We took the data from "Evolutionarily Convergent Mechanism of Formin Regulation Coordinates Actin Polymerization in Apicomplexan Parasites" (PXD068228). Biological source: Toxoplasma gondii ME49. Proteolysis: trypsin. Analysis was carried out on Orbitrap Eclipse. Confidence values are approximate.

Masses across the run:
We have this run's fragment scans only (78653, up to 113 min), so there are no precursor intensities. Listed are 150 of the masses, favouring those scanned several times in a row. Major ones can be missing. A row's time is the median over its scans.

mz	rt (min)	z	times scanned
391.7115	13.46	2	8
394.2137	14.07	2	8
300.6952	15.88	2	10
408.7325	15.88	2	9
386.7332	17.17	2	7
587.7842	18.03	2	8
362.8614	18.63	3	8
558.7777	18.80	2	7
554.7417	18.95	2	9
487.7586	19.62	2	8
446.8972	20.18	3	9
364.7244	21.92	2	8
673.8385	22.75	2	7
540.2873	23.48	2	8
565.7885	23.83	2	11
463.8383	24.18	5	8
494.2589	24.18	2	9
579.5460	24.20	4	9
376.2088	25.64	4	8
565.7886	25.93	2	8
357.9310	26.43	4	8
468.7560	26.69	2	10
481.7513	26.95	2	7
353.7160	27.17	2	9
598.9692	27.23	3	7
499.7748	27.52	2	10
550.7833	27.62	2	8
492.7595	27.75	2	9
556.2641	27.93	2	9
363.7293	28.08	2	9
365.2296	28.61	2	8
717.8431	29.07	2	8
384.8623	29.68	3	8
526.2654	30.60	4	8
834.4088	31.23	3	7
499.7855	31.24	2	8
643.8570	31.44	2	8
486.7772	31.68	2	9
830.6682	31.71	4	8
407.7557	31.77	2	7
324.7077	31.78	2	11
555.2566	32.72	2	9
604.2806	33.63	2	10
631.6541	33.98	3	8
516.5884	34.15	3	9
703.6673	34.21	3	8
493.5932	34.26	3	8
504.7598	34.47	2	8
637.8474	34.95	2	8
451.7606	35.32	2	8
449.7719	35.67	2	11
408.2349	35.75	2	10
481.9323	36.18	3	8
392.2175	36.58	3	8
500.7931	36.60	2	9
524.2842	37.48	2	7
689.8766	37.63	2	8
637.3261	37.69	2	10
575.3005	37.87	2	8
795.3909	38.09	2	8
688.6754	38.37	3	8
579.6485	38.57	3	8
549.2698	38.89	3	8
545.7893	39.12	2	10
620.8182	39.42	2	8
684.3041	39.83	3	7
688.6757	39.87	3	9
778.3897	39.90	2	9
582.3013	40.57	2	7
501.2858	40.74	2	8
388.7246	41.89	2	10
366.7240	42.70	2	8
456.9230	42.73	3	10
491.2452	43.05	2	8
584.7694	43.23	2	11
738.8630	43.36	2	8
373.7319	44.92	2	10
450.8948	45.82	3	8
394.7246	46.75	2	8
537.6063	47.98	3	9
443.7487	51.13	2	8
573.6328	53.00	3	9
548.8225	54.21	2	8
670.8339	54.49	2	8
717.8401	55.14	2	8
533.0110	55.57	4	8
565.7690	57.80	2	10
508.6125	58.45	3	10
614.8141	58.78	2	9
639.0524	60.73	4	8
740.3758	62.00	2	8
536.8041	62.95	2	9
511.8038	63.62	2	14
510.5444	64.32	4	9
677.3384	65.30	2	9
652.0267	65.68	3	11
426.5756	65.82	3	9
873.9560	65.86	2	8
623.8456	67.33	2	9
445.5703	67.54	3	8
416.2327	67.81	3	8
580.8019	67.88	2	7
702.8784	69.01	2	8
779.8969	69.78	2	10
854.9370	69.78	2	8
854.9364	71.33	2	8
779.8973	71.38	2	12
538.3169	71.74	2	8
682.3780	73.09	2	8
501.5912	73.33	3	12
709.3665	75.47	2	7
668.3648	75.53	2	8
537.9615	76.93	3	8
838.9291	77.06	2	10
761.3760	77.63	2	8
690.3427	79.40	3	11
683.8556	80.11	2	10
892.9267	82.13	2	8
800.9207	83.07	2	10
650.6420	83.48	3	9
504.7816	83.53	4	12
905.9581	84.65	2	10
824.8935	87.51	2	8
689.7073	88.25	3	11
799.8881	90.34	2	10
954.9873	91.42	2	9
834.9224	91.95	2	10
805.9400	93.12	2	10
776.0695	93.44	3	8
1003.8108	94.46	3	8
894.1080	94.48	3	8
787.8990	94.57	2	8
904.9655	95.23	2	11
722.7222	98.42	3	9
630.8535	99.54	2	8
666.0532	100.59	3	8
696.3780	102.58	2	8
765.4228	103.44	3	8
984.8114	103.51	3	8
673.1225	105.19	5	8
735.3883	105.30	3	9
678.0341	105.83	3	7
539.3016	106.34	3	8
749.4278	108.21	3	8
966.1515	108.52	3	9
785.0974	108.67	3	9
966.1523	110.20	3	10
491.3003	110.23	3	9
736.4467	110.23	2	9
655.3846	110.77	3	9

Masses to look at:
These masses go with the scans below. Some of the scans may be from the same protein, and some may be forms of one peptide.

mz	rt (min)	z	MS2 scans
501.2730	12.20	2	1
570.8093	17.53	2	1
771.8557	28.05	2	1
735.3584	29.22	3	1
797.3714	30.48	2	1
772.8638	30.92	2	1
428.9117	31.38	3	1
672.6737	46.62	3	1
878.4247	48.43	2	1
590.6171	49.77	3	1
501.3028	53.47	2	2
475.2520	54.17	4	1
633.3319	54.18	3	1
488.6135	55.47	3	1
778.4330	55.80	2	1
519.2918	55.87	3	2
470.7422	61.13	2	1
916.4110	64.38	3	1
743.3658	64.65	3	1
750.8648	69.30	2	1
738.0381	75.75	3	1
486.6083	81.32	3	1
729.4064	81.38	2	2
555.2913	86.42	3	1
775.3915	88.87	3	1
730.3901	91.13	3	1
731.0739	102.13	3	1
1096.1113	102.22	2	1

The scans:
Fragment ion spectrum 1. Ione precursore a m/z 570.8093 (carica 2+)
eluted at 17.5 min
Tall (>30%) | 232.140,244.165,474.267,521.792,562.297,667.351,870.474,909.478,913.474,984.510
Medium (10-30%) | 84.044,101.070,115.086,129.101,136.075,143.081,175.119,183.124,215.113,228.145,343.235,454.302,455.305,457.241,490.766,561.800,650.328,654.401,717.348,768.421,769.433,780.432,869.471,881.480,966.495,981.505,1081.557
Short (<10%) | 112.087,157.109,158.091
Proposed peptide: RAPVQDLEGR (99%)
Protein: Homeodomain-like domain protein (TGME49_233160, A0A125YTX0)
Labelled peaks:
84.044 → Imm-E-18
101.070 → Imm-Q
112.087 → Imm-R-17
157.109 → y(1)-18
158.091 → y(1)-17
175.119 → y(1)
215.113 → y(2)-17
228.145 → b(2)
232.140 → y(2)
457.241 → y(8)(2+)
474.267 → y(4)
561.800 → parent-18(2+)
562.297 → parent-17(2+)
650.328 → b(6)-17
667.351 → b(6)
717.348 → y(6)
780.432 → b(7)
881.480 → a(8)
909.478 → b(8)
913.474 → y(8)
966.495 → b(9)
984.510 → y(9)

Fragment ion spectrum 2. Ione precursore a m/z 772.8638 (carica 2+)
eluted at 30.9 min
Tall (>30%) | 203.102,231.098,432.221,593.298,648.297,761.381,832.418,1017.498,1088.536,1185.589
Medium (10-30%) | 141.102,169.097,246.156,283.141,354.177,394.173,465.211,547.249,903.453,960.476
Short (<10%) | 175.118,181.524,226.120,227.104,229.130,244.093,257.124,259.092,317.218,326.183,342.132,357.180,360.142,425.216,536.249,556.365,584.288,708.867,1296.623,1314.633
Proposed peptide: TEEPAGGAALTDGEAR (99%)
Protein: Homeodomain-like domain protein (TGME49_233160, A0A125YTX0)
Labelled peaks:
141.102 → int(PA-28)
169.097 → int(PA)
175.118 → y(1)
203.102 → a(2)
226.120 → int(PAG)
227.104 → int(EP)
229.130 → y(2)-17
231.098 → b(2)
246.156 → y(2)
257.124 → int(AGGA)
259.092 → int(EE)
283.141 → int(PAGG)
342.132 → b(3)-18
354.177 → int(PAGGA)
360.142 → b(3)
425.216 → int(PAGGAA)
432.221 → y(4)
547.249 → y(5)
584.288 → y(13)-18(2+)
593.298 → y(13)(2+)
648.297 → y(6)
761.381 → y(7)
832.418 → y(8)
903.453 → y(9)
960.476 → y(10)
1017.498 → y(11)
1088.536 → y(12)
1185.589 → y(13)
1296.623 → y(14)-18
1314.633 → y(14)

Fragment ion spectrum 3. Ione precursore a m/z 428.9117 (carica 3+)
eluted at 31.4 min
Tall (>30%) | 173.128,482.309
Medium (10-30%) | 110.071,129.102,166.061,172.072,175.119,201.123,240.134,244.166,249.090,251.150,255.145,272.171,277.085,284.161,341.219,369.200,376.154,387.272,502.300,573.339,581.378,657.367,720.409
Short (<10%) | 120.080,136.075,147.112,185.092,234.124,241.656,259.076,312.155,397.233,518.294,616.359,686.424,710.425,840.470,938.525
Proposed peptide: IHPPSASLLGHR (90%)
Protein: Homeodomain-like domain protein (TGME49_233160, A0A125YTX0)
Labelled peaks:
110.071 → Imm-H
175.119 → y(1)
251.150 → b(2)
369.200 → y(3)
840.470 → y(8)

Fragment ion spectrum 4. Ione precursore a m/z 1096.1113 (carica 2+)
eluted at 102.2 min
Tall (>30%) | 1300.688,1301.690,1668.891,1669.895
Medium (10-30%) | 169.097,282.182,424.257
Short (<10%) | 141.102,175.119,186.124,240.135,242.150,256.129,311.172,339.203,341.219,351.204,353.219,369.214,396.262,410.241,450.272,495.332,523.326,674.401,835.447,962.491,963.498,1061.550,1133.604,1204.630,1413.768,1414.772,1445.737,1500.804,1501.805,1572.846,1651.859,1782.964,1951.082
Proposed peptide: AAVPALPASLPAAVC[+57.0215]QPFLAAR (99%)
Protein: Homeodomain-like domain protein (TGME49_233160, A0A125YTX0)
Labelled peaks:
175.119 → y(1)
240.135 → int(PAA)
242.150 → b(3)
256.129 → int(PAS)
282.182 → int(PAL)
339.203 → b(4)
353.219 → int(ALPA)
369.214 → int(LPAS)
410.241 → b(5)
450.272 → int(PALPA)
495.332 → a(6)
523.326 → b(6)
674.401 → y(6)
962.491 → y(8)
963.498 → y(8) 13C
1061.550 → y(9)
1300.688 → y(12)
1301.690 → y(12) 13C
1413.768 → y(13)
1414.772 → y(13) 13C
1500.804 → y(14)
1651.859 → y(16)-17
1668.891 → y(16)

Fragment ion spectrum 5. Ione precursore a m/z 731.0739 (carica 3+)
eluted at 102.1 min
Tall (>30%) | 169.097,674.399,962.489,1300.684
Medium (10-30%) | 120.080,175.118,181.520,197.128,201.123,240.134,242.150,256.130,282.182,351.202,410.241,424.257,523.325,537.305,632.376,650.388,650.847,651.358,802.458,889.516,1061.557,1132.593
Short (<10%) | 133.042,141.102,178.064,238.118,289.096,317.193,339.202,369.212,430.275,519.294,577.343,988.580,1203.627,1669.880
The same neutral mass as scan 4, in a different charge state and at about the same time. The peaks in common include that scan's b(4), b(5), b(6), y(1), y(6), y(8), y(9) and y(12).
Proposed peptide: AAVPALPASLPAAVC[+57.0215]QPFLAAR (99%)
Protein: Homeodomain-like domain protein (TGME49_233160, A0A125YTX0)
Labelled peaks:
120.080 → Imm-F
133.042 → Imm-C(cam)
141.102 → int(PA-28)
169.097 → int(PA)
175.118 → y(1)
197.128 → int(VP)
201.123 → int(SL)
238.118 → int(PAS-18)
240.134 → int(PAA)
242.150 → b(3)
256.130 → int(PAS)
282.182 → int(PAL)
289.096 → int(C[+57.0215]Q)
317.193 → y(3)
339.202 → b(4)
369.212 → int(LPAS)
410.241 → b(5)
430.275 → y(4)
523.325 → b(6)
537.305 → int(PALPAS)
577.343 → y(5)
650.847 → y(12)(2+)
674.399 → y(6)
802.458 → y(7)
962.489 → y(8)
988.580 → b(11)
1061.557 → y(9)
1132.593 → y(10)
1203.627 → y(11)
1300.684 → y(12)

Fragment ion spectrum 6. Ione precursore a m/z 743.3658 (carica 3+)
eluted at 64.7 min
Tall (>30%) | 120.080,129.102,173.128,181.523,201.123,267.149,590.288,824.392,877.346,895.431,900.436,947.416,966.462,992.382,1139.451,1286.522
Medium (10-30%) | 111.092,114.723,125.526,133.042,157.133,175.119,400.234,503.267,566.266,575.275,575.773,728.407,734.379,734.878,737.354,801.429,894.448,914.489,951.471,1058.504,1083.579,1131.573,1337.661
Proposed peptide: LAESRPFM[+15.9949]NSLAASFSSSGPR (90%)
Protein: Homeodomain-like domain protein (TGME49_233160, A0A125YTX0)
Labelled peaks:
120.080 → Imm-F
157.133 → a(2)
175.119 → y(1)
503.267 → y(5)
566.266 → b(10)-18(2+)
575.275 → b(10)(2+)
575.773 → b(10)(2+) 13C
590.288 → y(6)
737.354 → y(7)
801.429 → b(7)
824.392 → y(8)
895.431 → y(9)
966.462 → y(10)

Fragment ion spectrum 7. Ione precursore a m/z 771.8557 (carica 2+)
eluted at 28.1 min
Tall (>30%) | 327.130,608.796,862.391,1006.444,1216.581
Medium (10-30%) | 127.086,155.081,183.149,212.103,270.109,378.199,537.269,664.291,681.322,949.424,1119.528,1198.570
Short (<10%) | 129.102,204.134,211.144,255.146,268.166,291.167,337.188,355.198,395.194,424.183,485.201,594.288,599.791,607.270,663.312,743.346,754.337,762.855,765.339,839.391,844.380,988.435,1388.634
Proposed peptide: GPGDPLGSPTGGGDSSGK (99%)
Protein: Homeodomain-like domain protein (TGME49_233160, A0A125YTX0)
Labelled peaks:
127.086 → a(2)
129.102 → y(1)-18
155.081 → b(2)
183.149 → int(PL-28)
204.134 → y(2)
211.144 → int(PL)
212.103 → b(3)
268.166 → int(PLG)
270.109 → int(PGD)
291.167 → y(3)
327.130 → b(4)
355.198 → int(PLGS)
378.199 → y(4)
424.183 → b(5)
485.201 → int(PTGGGD)
537.269 → b(6)
594.288 → b(7)
599.791 → y(14)-18(2+)
607.270 → y(7)
608.796 → y(14)(2+)
663.312 → b(8)-18
664.291 → y(8)
681.322 → b(8)
743.346 → y(17)(2+)
762.855 → parent-18(2+)
765.339 → y(9)
844.380 → y(10)-18
862.391 → y(10)
949.424 → y(11)
988.435 → y(12)-18
1006.444 → y(12)
1119.528 → y(13)
1198.570 → y(14)-18
1216.581 → y(14)
1388.634 → y(16)

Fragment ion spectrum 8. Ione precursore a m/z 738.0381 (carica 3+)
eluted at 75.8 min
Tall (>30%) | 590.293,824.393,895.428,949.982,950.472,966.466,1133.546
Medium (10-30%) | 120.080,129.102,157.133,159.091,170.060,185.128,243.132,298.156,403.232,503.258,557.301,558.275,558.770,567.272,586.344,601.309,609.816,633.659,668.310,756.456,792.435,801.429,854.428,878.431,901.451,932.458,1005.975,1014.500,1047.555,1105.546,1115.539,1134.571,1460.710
Against scan 6, this peptide measures about 15.98 Da lighter. The peaks in common include scan 6's b(7), y(5), y(6), y(8), y(9) and y(10). Shifted by that mass, divided by the ion's charge: scan 6's b(10)(2+) to 567.272.
Proposed peptide: LAESRPFMNSLAASFSSSGPR (90%)
Protein: Homeodomain-like domain protein (TGME49_233160, A0A125YTX0)
Labelled peaks:
120.080 → Imm-F
157.133 → a(2)
185.128 → b(2)
243.132 → y(5)-18(2+)
503.258 → y(5)
557.301 → b(5)
558.275 → b(10)-18(2+)
558.770 → b(10)-17(2+)
567.272 → b(10)(2+)
590.293 → y(6)
801.429 → b(7)
824.393 → y(8)
895.428 → y(9)
932.458 → b(8)
966.466 → y(10)
1005.975 → y(19)-17(2+)
1014.500 → y(19)(2+)
1105.546 → a(10)
1115.539 → b(10)-18
1133.546 → b(10)

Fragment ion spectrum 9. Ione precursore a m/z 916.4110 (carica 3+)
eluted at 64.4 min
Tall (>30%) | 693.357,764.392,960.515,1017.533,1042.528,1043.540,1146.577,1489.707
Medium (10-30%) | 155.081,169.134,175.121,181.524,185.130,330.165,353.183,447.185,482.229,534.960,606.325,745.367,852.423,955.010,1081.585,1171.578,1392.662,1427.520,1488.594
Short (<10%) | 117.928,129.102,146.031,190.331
Proposed peptide: QQIEEEGEEDGDELEGPVASSASSVR (90%)
Protein: Homeodomain-like domain protein (TGME49_233160, A0A125YTX0)
Labelled peaks:
155.081 → int(GP)
175.121 → y(1)
353.183 → b(3)-17
482.229 → b(4)-17
606.325 → y(6)
693.357 → y(7)
764.392 → y(8)
960.515 → y(10)
1017.533 → y(11)
1146.577 → y(12)

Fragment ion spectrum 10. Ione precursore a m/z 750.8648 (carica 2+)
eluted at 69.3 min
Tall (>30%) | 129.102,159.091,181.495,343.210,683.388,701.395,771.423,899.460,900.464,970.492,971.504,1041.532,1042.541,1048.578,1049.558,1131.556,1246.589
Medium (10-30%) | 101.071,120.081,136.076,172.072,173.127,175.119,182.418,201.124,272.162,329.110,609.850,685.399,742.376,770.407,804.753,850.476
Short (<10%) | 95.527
Proposed peptide: DSGSLAAELQADAPR (90%)
Protein: Homeodomain-like domain protein (TGME49_233160, A0A125YTX0)
Labelled peaks:
101.071 → Imm-Q
175.119 → y(1)
272.162 → int(SLA)
329.110 → b(4)-18
343.210 → y(3)
770.407 → y(7)
899.460 → y(8)
970.492 → y(9)
1041.532 → y(10)

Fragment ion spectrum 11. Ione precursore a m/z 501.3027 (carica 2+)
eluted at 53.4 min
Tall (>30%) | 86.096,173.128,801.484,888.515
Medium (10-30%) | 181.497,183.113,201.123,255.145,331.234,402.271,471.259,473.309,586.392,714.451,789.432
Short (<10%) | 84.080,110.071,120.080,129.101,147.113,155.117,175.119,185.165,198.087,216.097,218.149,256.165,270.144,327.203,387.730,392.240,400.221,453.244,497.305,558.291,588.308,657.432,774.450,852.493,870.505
Proposed peptide: LSSGALAALAK (99%)
Protein: Homeodomain-like domain protein (TGME49_233160, A0A125YTX0)
Labelled peaks:
84.080 → Imm-K-17
86.096 → Imm-L/I
129.101 → y(1)-18
147.113 → y(1)
173.128 → a(2)
183.113 → b(2)-18
198.087 → int(SGA-18)
201.123 → b(2)
216.097 → int(SGA)
218.149 → y(2)
256.165 → int(ALA)
270.144 → b(3)-18
327.203 → int(ALAA)
331.234 → y(3)
392.240 → y(9)-18(2+)
402.271 → y(4)
473.309 → y(5)
586.392 → y(6)
657.432 → y(7)
714.451 → y(8)
801.484 → y(9)
870.505 → y(10)-18
888.515 → y(10)

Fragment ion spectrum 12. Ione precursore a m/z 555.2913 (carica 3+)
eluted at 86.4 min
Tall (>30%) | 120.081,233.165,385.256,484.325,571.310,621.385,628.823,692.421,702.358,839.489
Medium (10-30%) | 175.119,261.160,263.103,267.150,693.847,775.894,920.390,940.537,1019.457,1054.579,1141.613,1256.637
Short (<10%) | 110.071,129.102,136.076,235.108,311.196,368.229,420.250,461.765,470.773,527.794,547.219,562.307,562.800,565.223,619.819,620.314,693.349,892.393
Proposed peptide: LFFDSNTFAHVPLR (99%)
Protein: Homeodomain-like domain protein (TGME49_233160, A0A125YTX0)
Labelled peaks:
110.071 → Imm-H
120.081 → Imm-F
175.119 → y(1)
233.165 → a(2)
235.108 → int(FD-28)
261.160 → b(2)
263.103 → int(FD)
311.196 → y(5)(2+)
368.229 → y(3)-17
385.256 → y(3)
420.250 → y(7)(2+)
461.765 → y(8)-18(2+)
470.773 → y(8)(2+)
484.325 → y(4)
527.794 → y(9)(2+)
562.307 → y(10)-18(2+)
562.800 → y(10)-17(2+)
571.310 → y(10)(2+)
619.819 → y(11)-18(2+)
620.314 → y(11)-17(2+)
621.385 → y(5)
628.823 → y(11)(2+)
692.421 → y(6)
693.349 → y(12)-18(2+)
693.847 → y(12)-17(2+)
702.358 → y(12)(2+)
775.894 → y(13)(2+)
839.489 → y(7)
940.537 → y(8)
1054.579 → y(9)
1141.613 → y(10)
1256.637 → y(11)

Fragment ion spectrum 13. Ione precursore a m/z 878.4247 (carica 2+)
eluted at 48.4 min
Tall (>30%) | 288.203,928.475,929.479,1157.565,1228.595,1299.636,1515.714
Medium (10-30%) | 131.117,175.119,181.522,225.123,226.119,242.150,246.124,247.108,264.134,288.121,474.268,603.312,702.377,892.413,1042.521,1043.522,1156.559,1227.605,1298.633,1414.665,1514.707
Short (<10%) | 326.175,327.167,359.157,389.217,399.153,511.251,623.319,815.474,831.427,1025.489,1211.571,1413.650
Proposed peptide: LQTDAANNPEVEADIR (90%)
Protein: Homeodomain-like domain protein (TGME49_233160, A0A125YTX0)
Labelled peaks:
175.119 → y(1)
225.123 → b(2)-17
242.150 → b(2)
288.121 → int(TDA)
288.203 → y(2)
326.175 → b(3)-17
359.157 → int(TDAA)
474.268 → y(4)
511.251 → b(5)-18
603.312 → y(5)
702.377 → y(6)
831.427 → y(7)
928.475 → y(8)
1025.489 → y(9)-17
1042.521 → y(9)
1043.522 → y(9) 13C
1156.559 → y(10)
1227.605 → y(11)
1298.633 → y(12)
1413.650 → y(13)
1514.707 → y(14)

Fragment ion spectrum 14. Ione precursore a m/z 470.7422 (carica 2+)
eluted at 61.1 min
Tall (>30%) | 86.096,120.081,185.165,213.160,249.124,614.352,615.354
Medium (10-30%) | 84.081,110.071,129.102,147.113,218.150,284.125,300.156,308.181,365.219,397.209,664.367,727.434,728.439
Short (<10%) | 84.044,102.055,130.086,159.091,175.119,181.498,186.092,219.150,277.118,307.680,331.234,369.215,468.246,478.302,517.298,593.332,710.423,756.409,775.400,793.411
Proposed peptide: FEADIFAK (99%)
Protein: Homeodomain-like domain protein (TGME49_233160, A0A125YTX0)
Labelled peaks:
84.044 → Imm-E-18
84.081 → Imm-K-17
86.096 → Imm-L/I
102.055 → Imm-E
120.081 → Imm-F
129.102 → y(1)-18
130.086 → y(1)-17
147.113 → y(1)
218.150 → y(2)
249.124 → a(2)
277.118 → b(2)
300.156 → int(ADI)
365.219 → y(3)
397.209 → y(7)(2+)
478.302 → y(4)
593.332 → y(5)
664.367 → y(6)
775.400 → y(7)-18
793.411 → y(7)
Further peaks fit a co-eluting peptide: LVLPGELAK [z=2] - b(2) 213.160, y(3) 331.234, y(5) 517.298, y(6) 614.352, y(7) 727.434

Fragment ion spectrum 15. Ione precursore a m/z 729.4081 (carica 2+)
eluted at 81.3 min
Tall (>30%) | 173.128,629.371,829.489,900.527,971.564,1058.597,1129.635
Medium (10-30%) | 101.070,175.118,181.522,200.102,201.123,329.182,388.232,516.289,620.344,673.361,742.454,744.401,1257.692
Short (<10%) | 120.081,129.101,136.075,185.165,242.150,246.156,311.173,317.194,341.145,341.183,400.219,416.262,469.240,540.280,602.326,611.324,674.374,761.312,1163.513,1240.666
Proposed peptide: SLQASAASLLQAAAR (99%)
Protein: Homeodomain-like domain protein (TGME49_233160, A0A125YTX0)
Labelled peaks:
101.070 → Imm-Q
173.128 → a(2)
175.118 → y(1)
200.102 → int(QA)
201.123 → b(2)
242.150 → int(LQ)
246.156 → y(2)
311.173 → b(3)-18
317.194 → y(3)
329.182 → b(3)
388.232 → y(4)
400.219 → b(4)
469.240 → b(5)-18
516.289 → y(5)
540.280 → b(6)-18
620.344 → y(13)-18(2+)
629.371 → y(6)
742.454 → y(7)
829.489 → y(8)
900.527 → y(9)
971.564 → y(10)
1058.597 → y(11)
1129.635 → y(12)
1240.666 → y(13)-17
1257.692 → y(13)

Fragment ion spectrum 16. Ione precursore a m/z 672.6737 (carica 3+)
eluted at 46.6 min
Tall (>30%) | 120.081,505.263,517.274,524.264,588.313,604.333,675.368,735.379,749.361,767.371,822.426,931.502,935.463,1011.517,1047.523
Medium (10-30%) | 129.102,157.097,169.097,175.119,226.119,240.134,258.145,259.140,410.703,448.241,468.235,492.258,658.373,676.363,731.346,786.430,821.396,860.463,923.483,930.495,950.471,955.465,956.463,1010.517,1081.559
Proposed peptide: SPGHLSSTPAASTFAVGTAEK (99%)
Protein: Homeodomain-like domain protein (TGME49_233160, A0A125YTX0)
Labelled peaks:
120.081 → Imm-F
129.102 → y(1)-18
157.097 → a(2)
169.097 → int(PA)
240.134 → int(PAA)
258.145 → y(2)-18
448.241 → y(4)
468.235 → b(10)(2+)
492.258 → b(5)
505.263 → y(5)
604.333 → y(6)
675.368 → y(7)
749.361 → b(8)-18
767.371 → b(8)
923.483 → y(9)
935.463 → b(10)
1010.517 → y(10)
1011.517 → y(10) 13C
1081.559 → y(11)
Further peaks fit a co-eluting peptide: SKTEVLQPSPGASFAPASSR [z=3] - y(1) 175.119, y(5) 517.274, y(6) 588.313, y(7) 735.379, y(10) 950.471, y(11) 1047.523

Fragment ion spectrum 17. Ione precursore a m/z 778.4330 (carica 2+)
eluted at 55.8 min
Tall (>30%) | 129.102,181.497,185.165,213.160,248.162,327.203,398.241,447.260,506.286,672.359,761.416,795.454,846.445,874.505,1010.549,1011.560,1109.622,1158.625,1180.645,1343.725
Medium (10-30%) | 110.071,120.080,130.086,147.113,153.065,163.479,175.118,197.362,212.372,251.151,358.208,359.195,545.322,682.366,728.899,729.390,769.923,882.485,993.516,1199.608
Proposed peptide: VLNAFHLSQVAQTK (99%)
Protein: Homeodomain-like domain protein (TGME49_233160, A0A125YTX0)
Labelled peaks:
110.071 → Imm-H
120.080 → Imm-F
129.102 → y(1)-18
130.086 → y(1)-17
147.113 → y(1)
185.165 → a(2)
213.160 → b(2)
248.162 → y(2)
251.151 → int(HL)
327.203 → b(3)
358.208 → y(3)-18
359.195 → y(3)-17
398.241 → b(4)
447.260 → y(4)
506.286 → y(9)(2+)
672.359 → y(12)(2+)
682.366 → b(6)
728.899 → y(13)(2+)
761.416 → y(7)
769.923 → parent-17(2+)
795.454 → b(7)
874.505 → y(8)
882.485 → b(8)
993.516 → b(9)-17
1010.549 → b(9)
1011.560 → y(9)
1109.622 → b(10)
1158.625 → y(10)
1180.645 → b(11)
1343.725 → y(12)

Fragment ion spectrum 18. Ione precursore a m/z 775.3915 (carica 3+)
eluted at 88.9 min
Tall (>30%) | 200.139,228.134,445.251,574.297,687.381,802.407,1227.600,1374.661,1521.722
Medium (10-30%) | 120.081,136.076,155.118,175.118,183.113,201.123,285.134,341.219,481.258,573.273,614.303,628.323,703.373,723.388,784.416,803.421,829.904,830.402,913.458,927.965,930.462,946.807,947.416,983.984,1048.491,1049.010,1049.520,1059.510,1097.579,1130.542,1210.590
Proposed peptide: NLLEPVHFFPAEQDLEAQAR (99%)
Protein: Homeodomain-like domain protein (TGME49_233160, A0A125YTX0)
Labelled peaks:
120.081 → Imm-F
175.118 → y(1)
200.139 → a(2)
228.134 → b(2)
285.134 → int(HF)
341.219 → b(3)
445.251 → y(4)
481.258 → int(PVHF)
574.297 → y(5)
614.303 → y(11)(2+)
628.323 → int(PVHFF)
687.381 → y(6)
802.407 → y(7)
829.904 → y(14)(2+)
830.402 → y(14)(2+) 13C
927.965 → y(16)(2+)
930.462 → y(8)
983.984 → y(17)-17(2+)
1049.010 → y(18)(2+)
1049.520 → y(18)(2+) 13C
1059.510 → y(9)
1097.579 → b(9)
1130.542 → y(10)
1210.590 → y(11)-17
1227.600 → y(11)
1374.661 → y(12)
1521.722 → y(13)

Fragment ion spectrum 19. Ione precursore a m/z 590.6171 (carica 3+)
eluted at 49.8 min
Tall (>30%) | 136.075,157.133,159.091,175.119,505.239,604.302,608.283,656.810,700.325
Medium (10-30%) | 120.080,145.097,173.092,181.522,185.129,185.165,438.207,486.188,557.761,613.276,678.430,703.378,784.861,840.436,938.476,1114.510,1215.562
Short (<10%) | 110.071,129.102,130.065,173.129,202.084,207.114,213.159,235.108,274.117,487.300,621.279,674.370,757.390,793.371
Proposed peptide: ALWSPTGGC[+57.0215]HVVGSADR (99%)
Protein: Homeodomain-like domain protein (TGME49_233160, A0A125YTX0)
Labelled peaks:
110.071 → Imm-H
157.133 → a(2)
159.091 → Imm-W
175.119 → y(1)
185.129 → b(2)
274.117 → int(WS)
505.239 → y(5)
557.761 → y(11)(2+)
604.302 → y(6)
608.283 → y(12)(2+)
656.810 → y(13)(2+)
700.325 → y(14)(2+)
703.378 → y(7)
793.371 → y(15)(2+)
840.436 → y(8)
1114.510 → y(11)
1215.562 → y(12)

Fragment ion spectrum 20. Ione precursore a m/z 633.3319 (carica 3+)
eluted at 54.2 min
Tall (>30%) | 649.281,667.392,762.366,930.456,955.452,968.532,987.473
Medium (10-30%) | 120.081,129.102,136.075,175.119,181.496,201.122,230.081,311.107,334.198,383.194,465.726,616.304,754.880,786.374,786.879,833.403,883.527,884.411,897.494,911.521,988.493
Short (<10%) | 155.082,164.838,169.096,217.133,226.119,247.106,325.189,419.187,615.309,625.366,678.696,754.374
Proposed peptide: KRPGLDPFGPALSEEER (90%)
Protein: Homeodomain-like domain protein (TGME49_233160, A0A125YTX0)
Labelled peaks:
120.081 → Imm-F
155.082 → int(PG)
169.096 → int(PA)
175.119 → y(1)
226.119 → int(GPA)
325.189 → b(6)-18(2+)
334.198 → b(6)(2+)
383.194 → int(PGLD)
465.726 → y(8)(2+)
616.304 → y(11)(2+)
625.366 → b(12)(2+)
649.281 → y(5)
667.392 → b(6)
762.366 → y(6)
833.403 → y(7)
911.521 → b(8)
930.456 → y(8)
968.532 → b(9)
987.473 → y(9)

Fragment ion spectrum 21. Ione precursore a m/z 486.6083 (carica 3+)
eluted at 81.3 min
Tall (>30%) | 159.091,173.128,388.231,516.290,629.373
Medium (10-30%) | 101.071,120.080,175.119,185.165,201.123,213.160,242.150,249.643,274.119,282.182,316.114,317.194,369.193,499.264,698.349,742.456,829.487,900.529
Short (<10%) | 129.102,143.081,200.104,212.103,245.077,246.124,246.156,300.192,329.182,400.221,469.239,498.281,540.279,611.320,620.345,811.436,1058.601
Same neutral mass as scan 15, in a different charge state and at about the same time. Shared peaks include scan 15's y(3), y(4), y(5), y(6), y(7), y(8), y(9) and y(11).
Proposed peptide: SLQASAASLLQAAAR (99%)
Protein: Homeodomain-like domain protein (TGME49_233160, A0A125YTX0)
Labelled peaks:
101.071 → Imm-Q
143.081 → int(AA)
173.128 → a(2)
175.119 → y(1)
200.104 → int(QA)
201.123 → b(2)
242.150 → int(LQ)
246.156 → y(2)
317.194 → y(3)
329.182 → b(3)
388.231 → y(4)
400.221 → b(4)
469.239 → b(5)-18
499.264 → y(5)-17
516.290 → y(5)
540.279 → b(6)-18
611.320 → b(7)-18
620.345 → y(13)-18(2+)
629.373 → y(6)
698.349 → b(8)-18
742.456 → y(7)
811.436 → b(9)-18
829.487 → y(8)
900.529 → y(9)
1058.601 → y(11)

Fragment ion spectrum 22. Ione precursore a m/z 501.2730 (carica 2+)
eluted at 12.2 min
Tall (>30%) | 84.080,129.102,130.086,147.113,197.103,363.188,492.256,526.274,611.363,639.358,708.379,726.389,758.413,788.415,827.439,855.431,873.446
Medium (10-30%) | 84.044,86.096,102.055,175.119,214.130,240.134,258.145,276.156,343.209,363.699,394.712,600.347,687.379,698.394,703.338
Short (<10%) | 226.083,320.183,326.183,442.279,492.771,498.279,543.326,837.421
Proposed peptide: GRPGSALSEK (99%)
Protein: Homeodomain-like domain protein (TGME49_233160, A0A125YTX0)
Labelled peaks:
84.044 → Imm-E-18
84.080 → Imm-K-17
86.096 → Imm-L/I
102.055 → Imm-E
129.102 → y(1)-18
130.086 → y(1)-17
147.113 → y(1)
197.103 → b(2)-17
214.130 → b(2)
258.145 → y(2)-18
276.156 → y(2)
320.183 → b(7)(2+)
363.188 → y(3)
363.699 → b(8)(2+)
394.712 → y(8)(2+)
498.279 → a(6)
526.274 → b(6)
611.363 → a(7)
639.358 → b(7)
698.394 → a(8)
708.379 → b(8)-18
726.389 → b(8)
788.415 → y(8)
827.439 → a(9)
837.421 → b(9)-18
855.431 → b(9)
Further peaks fit a co-eluting peptide: QDASGTVPAR [z=2] - y(1) 175.119, y(3) 343.209, y(4) 442.279, y(5) 543.326, y(6) 600.347, y(7) 687.379, y(8) 758.413, y(9) 873.446

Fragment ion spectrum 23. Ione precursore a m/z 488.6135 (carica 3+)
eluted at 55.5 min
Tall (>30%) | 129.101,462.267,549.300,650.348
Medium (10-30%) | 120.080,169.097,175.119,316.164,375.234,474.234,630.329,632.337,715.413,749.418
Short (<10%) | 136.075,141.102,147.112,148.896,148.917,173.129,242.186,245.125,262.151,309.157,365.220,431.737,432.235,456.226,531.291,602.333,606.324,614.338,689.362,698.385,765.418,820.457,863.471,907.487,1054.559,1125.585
Proposed peptide: LKPAFSAVTSSLSR (98%)
Protein: Homeodomain-like domain protein (TGME49_233160, A0A125YTX0)
Labelled peaks:
120.080 → Imm-F
141.102 → int(PA-28)
169.097 → int(PA)
175.119 → y(1)
242.186 → b(2)
245.125 → y(2)-17
262.151 → y(2)
316.164 → int(PAF)
375.234 → y(3)
462.267 → y(4)
474.234 → int(PAFSA)
531.291 → y(5)-18
549.300 → y(5)
632.337 → y(6)-18
650.348 → y(6)
698.385 → b(7)-17
715.413 → b(7)
749.418 → y(7)
820.457 → y(8)
907.487 → y(9)
1054.559 → y(10)
1125.585 → y(11)

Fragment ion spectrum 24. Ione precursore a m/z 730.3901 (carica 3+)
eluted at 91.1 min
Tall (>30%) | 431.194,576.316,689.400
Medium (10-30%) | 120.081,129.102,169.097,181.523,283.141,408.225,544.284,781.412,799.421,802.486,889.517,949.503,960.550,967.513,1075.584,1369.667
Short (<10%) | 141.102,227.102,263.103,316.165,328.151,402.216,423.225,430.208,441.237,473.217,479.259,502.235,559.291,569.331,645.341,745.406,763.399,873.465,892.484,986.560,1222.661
Proposed peptide: ETKPETLPAFDASLLPANFK (99%)
Protein: Homeodomain-like domain protein (TGME49_233160, A0A125YTX0)
Labelled peaks:
120.081 → Imm-F
129.102 → y(1)-18
141.102 → int(PA-28)
169.097 → int(PA)
227.102 → int(PE)
263.103 → int(FD)
283.141 → int(PAN)
316.165 → int(PAF)
328.151 → int(PET)
408.225 → y(3)
430.208 → int(PANF)
431.194 → int(PAFD)
441.237 → int(PETL)
479.259 → y(4)
502.235 → int(PAFDA)
559.291 → y(5)-17
576.316 → y(5)
689.400 → y(6)
781.412 → b(7)-18
799.421 → b(7)
802.486 → y(7)
889.517 → y(8)
949.503 → b(9)-18
960.550 → y(9)
967.513 → b(9)
1075.584 → y(10)
1222.661 → y(11)
1369.667 → b(13)-18

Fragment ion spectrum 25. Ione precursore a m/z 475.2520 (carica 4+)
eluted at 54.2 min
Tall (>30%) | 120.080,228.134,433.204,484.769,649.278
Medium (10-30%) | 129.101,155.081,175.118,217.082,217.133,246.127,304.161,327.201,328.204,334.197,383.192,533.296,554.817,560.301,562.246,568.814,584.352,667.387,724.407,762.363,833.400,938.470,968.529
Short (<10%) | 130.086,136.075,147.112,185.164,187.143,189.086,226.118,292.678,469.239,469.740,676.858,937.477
The same neutral mass as scan 20, at another charge and at about the same time. Recurring here: scan 20's b(6), b(6)(2+), b(9), y(1), y(5), y(6) and y(7).
Proposed peptide: KRPGLDPFGPALSEEER (99%)
Protein: Homeodomain-like domain protein (TGME49_233160, A0A125YTX0)
Labelled peaks:
120.080 → Imm-F
155.081 → int(PG)
175.118 → y(1)
189.086 → int(SE-28)
217.082 → int(SE)
226.118 → int(GPA)
304.161 → y(2)
334.197 → b(6)(2+)
383.192 → int(PGLD)
433.204 → y(3)
484.769 → b(9)(2+)
533.296 → b(10)(2+)
560.301 → b(11)-17(2+)
562.246 → y(4)
568.814 → b(11)(2+)
649.278 → y(5)
667.387 → b(6)
762.363 → y(6)
833.400 → y(7)
968.529 → b(9)

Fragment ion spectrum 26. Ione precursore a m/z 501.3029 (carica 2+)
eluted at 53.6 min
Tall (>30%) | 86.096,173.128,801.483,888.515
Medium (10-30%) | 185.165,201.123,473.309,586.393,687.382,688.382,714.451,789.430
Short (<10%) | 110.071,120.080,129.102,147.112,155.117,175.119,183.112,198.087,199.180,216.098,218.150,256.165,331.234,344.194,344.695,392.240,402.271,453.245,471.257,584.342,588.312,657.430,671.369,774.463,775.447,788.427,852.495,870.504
The same precursor as scan 11 and at about the same time. Shared peaks include scan 11's y(3), y(4), y(5), y(6), y(7), y(8), y(9) and y(10).
Proposed peptide: LSSGALAALAK (99%)
Protein: Homeodomain-like domain protein (TGME49_233160, A0A125YTX0)
Labelled peaks:
86.096 → Imm-L/I
129.102 → y(1)-18
147.112 → y(1)
173.128 → a(2)
183.112 → b(2)-18
198.087 → int(SGA-18)
201.123 → b(2)
216.098 → int(SGA)
218.150 → y(2)
256.165 → int(ALA)
331.234 → y(3)
392.240 → y(9)-18(2+)
402.271 → y(4)
473.309 → y(5)
586.393 → y(6)
657.430 → y(7)
671.369 → b(8)
714.451 → y(8)
801.483 → y(9)
870.504 → y(10)-18
888.515 → y(10)

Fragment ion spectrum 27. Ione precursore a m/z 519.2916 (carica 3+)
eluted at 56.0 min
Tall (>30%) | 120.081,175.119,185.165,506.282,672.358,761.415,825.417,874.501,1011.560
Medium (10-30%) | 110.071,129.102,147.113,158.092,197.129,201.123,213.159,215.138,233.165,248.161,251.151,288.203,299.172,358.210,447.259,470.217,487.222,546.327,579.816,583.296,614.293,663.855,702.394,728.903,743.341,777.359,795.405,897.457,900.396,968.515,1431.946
The same neutral mass as scan 17, at another charge and at about the same time. The peaks in common include that scan's y(2), y(4), y(7), y(8), y(9), y(9)(2+), y(12)(2+) and y(13)(2+).
Proposed peptide: VLNAFHLSQVAQTK (99%)
Protein: Homeodomain-like domain protein (TGME49_233160, A0A125YTX0)
Labelled peaks:
110.071 → Imm-H
120.081 → Imm-F
129.102 → y(1)-18
147.113 → y(1)
185.165 → a(2)
201.123 → int(LS)
213.159 → b(2)
248.161 → y(2)
251.151 → int(HL)
299.172 → int(LNA)
358.210 → y(3)-18
447.259 → y(4)
470.217 → int(NAFH)
506.282 → y(9)(2+)
546.327 → y(5)
579.816 → y(10)(2+)
663.855 → y(12)-17(2+)
672.358 → y(12)(2+)
728.903 → y(13)(2+)
761.415 → y(7)
874.501 → y(8)
1011.560 → y(9)

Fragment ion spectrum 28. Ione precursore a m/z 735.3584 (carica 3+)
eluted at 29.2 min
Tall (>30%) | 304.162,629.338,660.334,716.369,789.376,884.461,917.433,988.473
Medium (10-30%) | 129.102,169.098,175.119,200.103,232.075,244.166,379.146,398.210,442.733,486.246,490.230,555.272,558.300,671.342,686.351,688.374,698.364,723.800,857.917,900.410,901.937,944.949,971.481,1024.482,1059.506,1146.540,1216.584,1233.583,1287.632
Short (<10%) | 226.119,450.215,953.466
Proposed peptide: RQSSVASPASSSAAQEGLADER (99%)
Protein: Homeodomain-like domain protein (TGME49_233160, A0A125YTX0)
Labelled peaks:
169.098 → int(PA)
175.119 → y(1)
200.103 → int(AQ)
304.162 → y(2)
398.210 → b(8)-18(2+)
442.733 → b(9)(2+)
450.215 → y(8)-18(2+)
486.246 → b(10)(2+)
490.230 → y(4)
558.300 → b(5)
629.338 → b(6)
660.334 → y(6)
688.374 → a(7)
698.364 → b(7)-18
716.369 → b(7)
789.376 → y(7)
857.917 → b(18)(2+)
884.461 → b(9)
900.410 → y(8)-17
917.433 → y(8)
971.481 → b(10)
988.473 → y(9)
1024.482 → y(21)(2+)
1059.506 → y(10)
1146.540 → y(11)
1216.584 → b(13)
1233.583 → y(12)
1287.632 → b(14)

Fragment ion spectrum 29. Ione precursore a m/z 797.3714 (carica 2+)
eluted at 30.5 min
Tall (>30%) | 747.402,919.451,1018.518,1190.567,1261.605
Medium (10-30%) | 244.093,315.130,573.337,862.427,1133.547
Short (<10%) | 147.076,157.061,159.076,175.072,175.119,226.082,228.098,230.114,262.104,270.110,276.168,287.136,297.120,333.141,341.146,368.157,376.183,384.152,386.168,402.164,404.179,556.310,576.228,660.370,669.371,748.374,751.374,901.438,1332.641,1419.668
Proposed peptide: SSSAAGDVGDSSPSLTR (99%)
Protein: Homeodomain-like domain protein (TGME49_233160, A0A125YTX0)
Labelled peaks:
147.076 → a(2)
157.061 → b(2)-18
159.076 → int(SA)
175.072 → b(2)
175.119 → y(1)
230.114 → int(SAA)
244.093 → b(3)-18
262.104 → b(3)
276.168 → y(2)
287.136 → int(SAAG)
315.130 → b(4)-18
333.141 → b(4)
376.183 → a(5)
386.168 → b(5)-18
404.179 → b(5)
556.310 → y(5)-17
573.337 → y(5)
576.228 → b(7)
660.370 → y(6)
747.402 → y(7)
862.427 → y(8)
901.438 → y(9)-18
919.451 → y(9)
1018.518 → y(10)
1133.547 → y(11)
1190.567 → y(12)
1261.605 → y(13)
1332.641 → y(14)
1419.668 → y(15)

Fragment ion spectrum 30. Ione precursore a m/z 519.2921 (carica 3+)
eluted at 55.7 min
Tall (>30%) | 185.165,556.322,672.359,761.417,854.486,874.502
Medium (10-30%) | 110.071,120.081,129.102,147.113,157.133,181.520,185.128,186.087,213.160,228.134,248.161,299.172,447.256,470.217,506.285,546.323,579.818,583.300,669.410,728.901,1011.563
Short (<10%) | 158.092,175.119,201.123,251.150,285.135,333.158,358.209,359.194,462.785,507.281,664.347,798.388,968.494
The same precursor as scan 27 and at about the same time. Recurring here: that scan's y(5), y(7), y(8), y(9), y(9)(2+), y(10)(2+), y(12)(2+) and y(13)(2+).
Proposed peptide: VLNAFHLSQVAQTK (99%)
Protein: Homeodomain-like domain protein (TGME49_233160, A0A125YTX0)
Labelled peaks:
110.071 → Imm-H
120.081 → Imm-F
129.102 → y(1)-18
147.113 → y(1)
158.092 → int(NA-28)
185.165 → a(2)
186.087 → int(NA)
201.123 → int(LS)
213.160 → b(2)
228.134 → int(LN)
248.161 → y(2)
251.150 → int(HL)
285.135 → int(FH)
299.172 → int(LNA)
333.158 → int(NAF)
358.209 → y(3)-18
359.194 → y(3)-17
447.256 → y(4)
470.217 → int(NAFH)
506.285 → y(9)(2+)
546.323 → y(5)
579.818 → y(10)(2+)
672.359 → y(12)(2+)
728.901 → y(13)(2+)
761.417 → y(7)
874.502 → y(8)
1011.563 → y(9)

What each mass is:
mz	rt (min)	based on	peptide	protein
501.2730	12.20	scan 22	GRPGSALSEK	Homeodomain-like domain protein (A0A125YTX0)
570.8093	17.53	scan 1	RAPVQDLEGR	Homeodomain-like domain protein (A0A125YTX0)
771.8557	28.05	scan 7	GPGDPLGSPTGGGDSSGK	Homeodomain-like domain protein (A0A125YTX0)
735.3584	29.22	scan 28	RQSSVASPASSSAAQEGLADER	Homeodomain-like domain protein (A0A125YTX0)
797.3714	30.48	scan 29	SSSAAGDVGDSSPSLTR	Homeodomain-like domain protein (A0A125YTX0)
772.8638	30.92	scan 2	TEEPAGGAALTDGEAR	Homeodomain-like domain protein (A0A125YTX0)
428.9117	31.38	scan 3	IHPPSASLLGHR	Homeodomain-like domain protein (A0A125YTX0)
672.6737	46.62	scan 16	SPGHLSSTPAASTFAVGTAEK	Homeodomain-like domain protein (A0A125YTX0)
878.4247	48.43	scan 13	LQTDAANNPEVEADIR	Homeodomain-like domain protein (A0A125YTX0)
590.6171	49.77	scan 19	ALWSPTGGC[+57.0215]HVVGSADR	Homeodomain-like domain protein (A0A125YTX0)
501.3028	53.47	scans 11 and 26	LSSGALAALAK	Homeodomain-like domain protein (A0A125YTX0)
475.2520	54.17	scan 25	KRPGLDPFGPALSEEER	Homeodomain-like domain protein (A0A125YTX0)
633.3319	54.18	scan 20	KRPGLDPFGPALSEEER	Homeodomain-like domain protein (A0A125YTX0)
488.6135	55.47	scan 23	LKPAFSAVTSSLSR	Homeodomain-like domain protein (A0A125YTX0)
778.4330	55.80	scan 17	VLNAFHLSQVAQTK	Homeodomain-like domain protein (A0A125YTX0)
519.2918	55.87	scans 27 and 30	VLNAFHLSQVAQTK	Homeodomain-like domain protein (A0A125YTX0)
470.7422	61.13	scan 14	FEADIFAK	Homeodomain-like domain protein (A0A125YTX0)
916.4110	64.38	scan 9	QQIEEEGEEDGDELEGPVASSASSVR	Homeodomain-like domain protein (A0A125YTX0)
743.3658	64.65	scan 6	LAESRPFM[+15.9949]NSLAASFSSSGPR	Homeodomain-like domain protein (A0A125YTX0)
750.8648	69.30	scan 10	DSGSLAAELQADAPR	Homeodomain-like domain protein (A0A125YTX0)
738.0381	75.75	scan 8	LAESRPFMNSLAASFSSSGPR	Homeodomain-like domain protein (A0A125YTX0)
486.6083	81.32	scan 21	SLQASAASLLQAAAR	Homeodomain-like domain protein (A0A125YTX0)
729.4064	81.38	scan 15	SLQASAASLLQAAAR	Homeodomain-like domain protein (A0A125YTX0)
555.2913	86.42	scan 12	LFFDSNTFAHVPLR	Homeodomain-like domain protein (A0A125YTX0)
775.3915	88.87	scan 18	NLLEPVHFFPAEQDLEAQAR	Homeodomain-like domain protein (A0A125YTX0)
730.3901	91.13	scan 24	ETKPETLPAFDASLLPANFK	Homeodomain-like domain protein (A0A125YTX0)
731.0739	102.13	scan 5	AAVPALPASLPAAVC[+57.0215]QPFLAAR	Homeodomain-like domain protein (A0A125YTX0)
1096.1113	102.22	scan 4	AAVPALPASLPAAVC[+57.0215]QPFLAAR	Homeodomain-like domain protein (A0A125YTX0)

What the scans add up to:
- Scans 1, 2, 3, 4, 5, 6, 7, 8, 9, 10, 11, 12, 13, 14, 15, 16, 17, 18, 19, 20, 21, 22, 23, 24, 25, 26, 27, 28, 29 and 30: 23 peptides of Homeodomain-like domain protein (TGME49_233160, A0A125YTX0). These scans cover residues 187-194, 311-322, 349-358, 618-634, 639-660, 674-689, 797-832, 917-930, 950-960, 1010-1030, 1051-1060, 1062-1075, 1189-1203, 1258-1279, 1314-1330, 1338-1351, 1368-1407, 1438-1455, 1460-1476, 1524-1539 and 1845-1870 of its 1874 residues.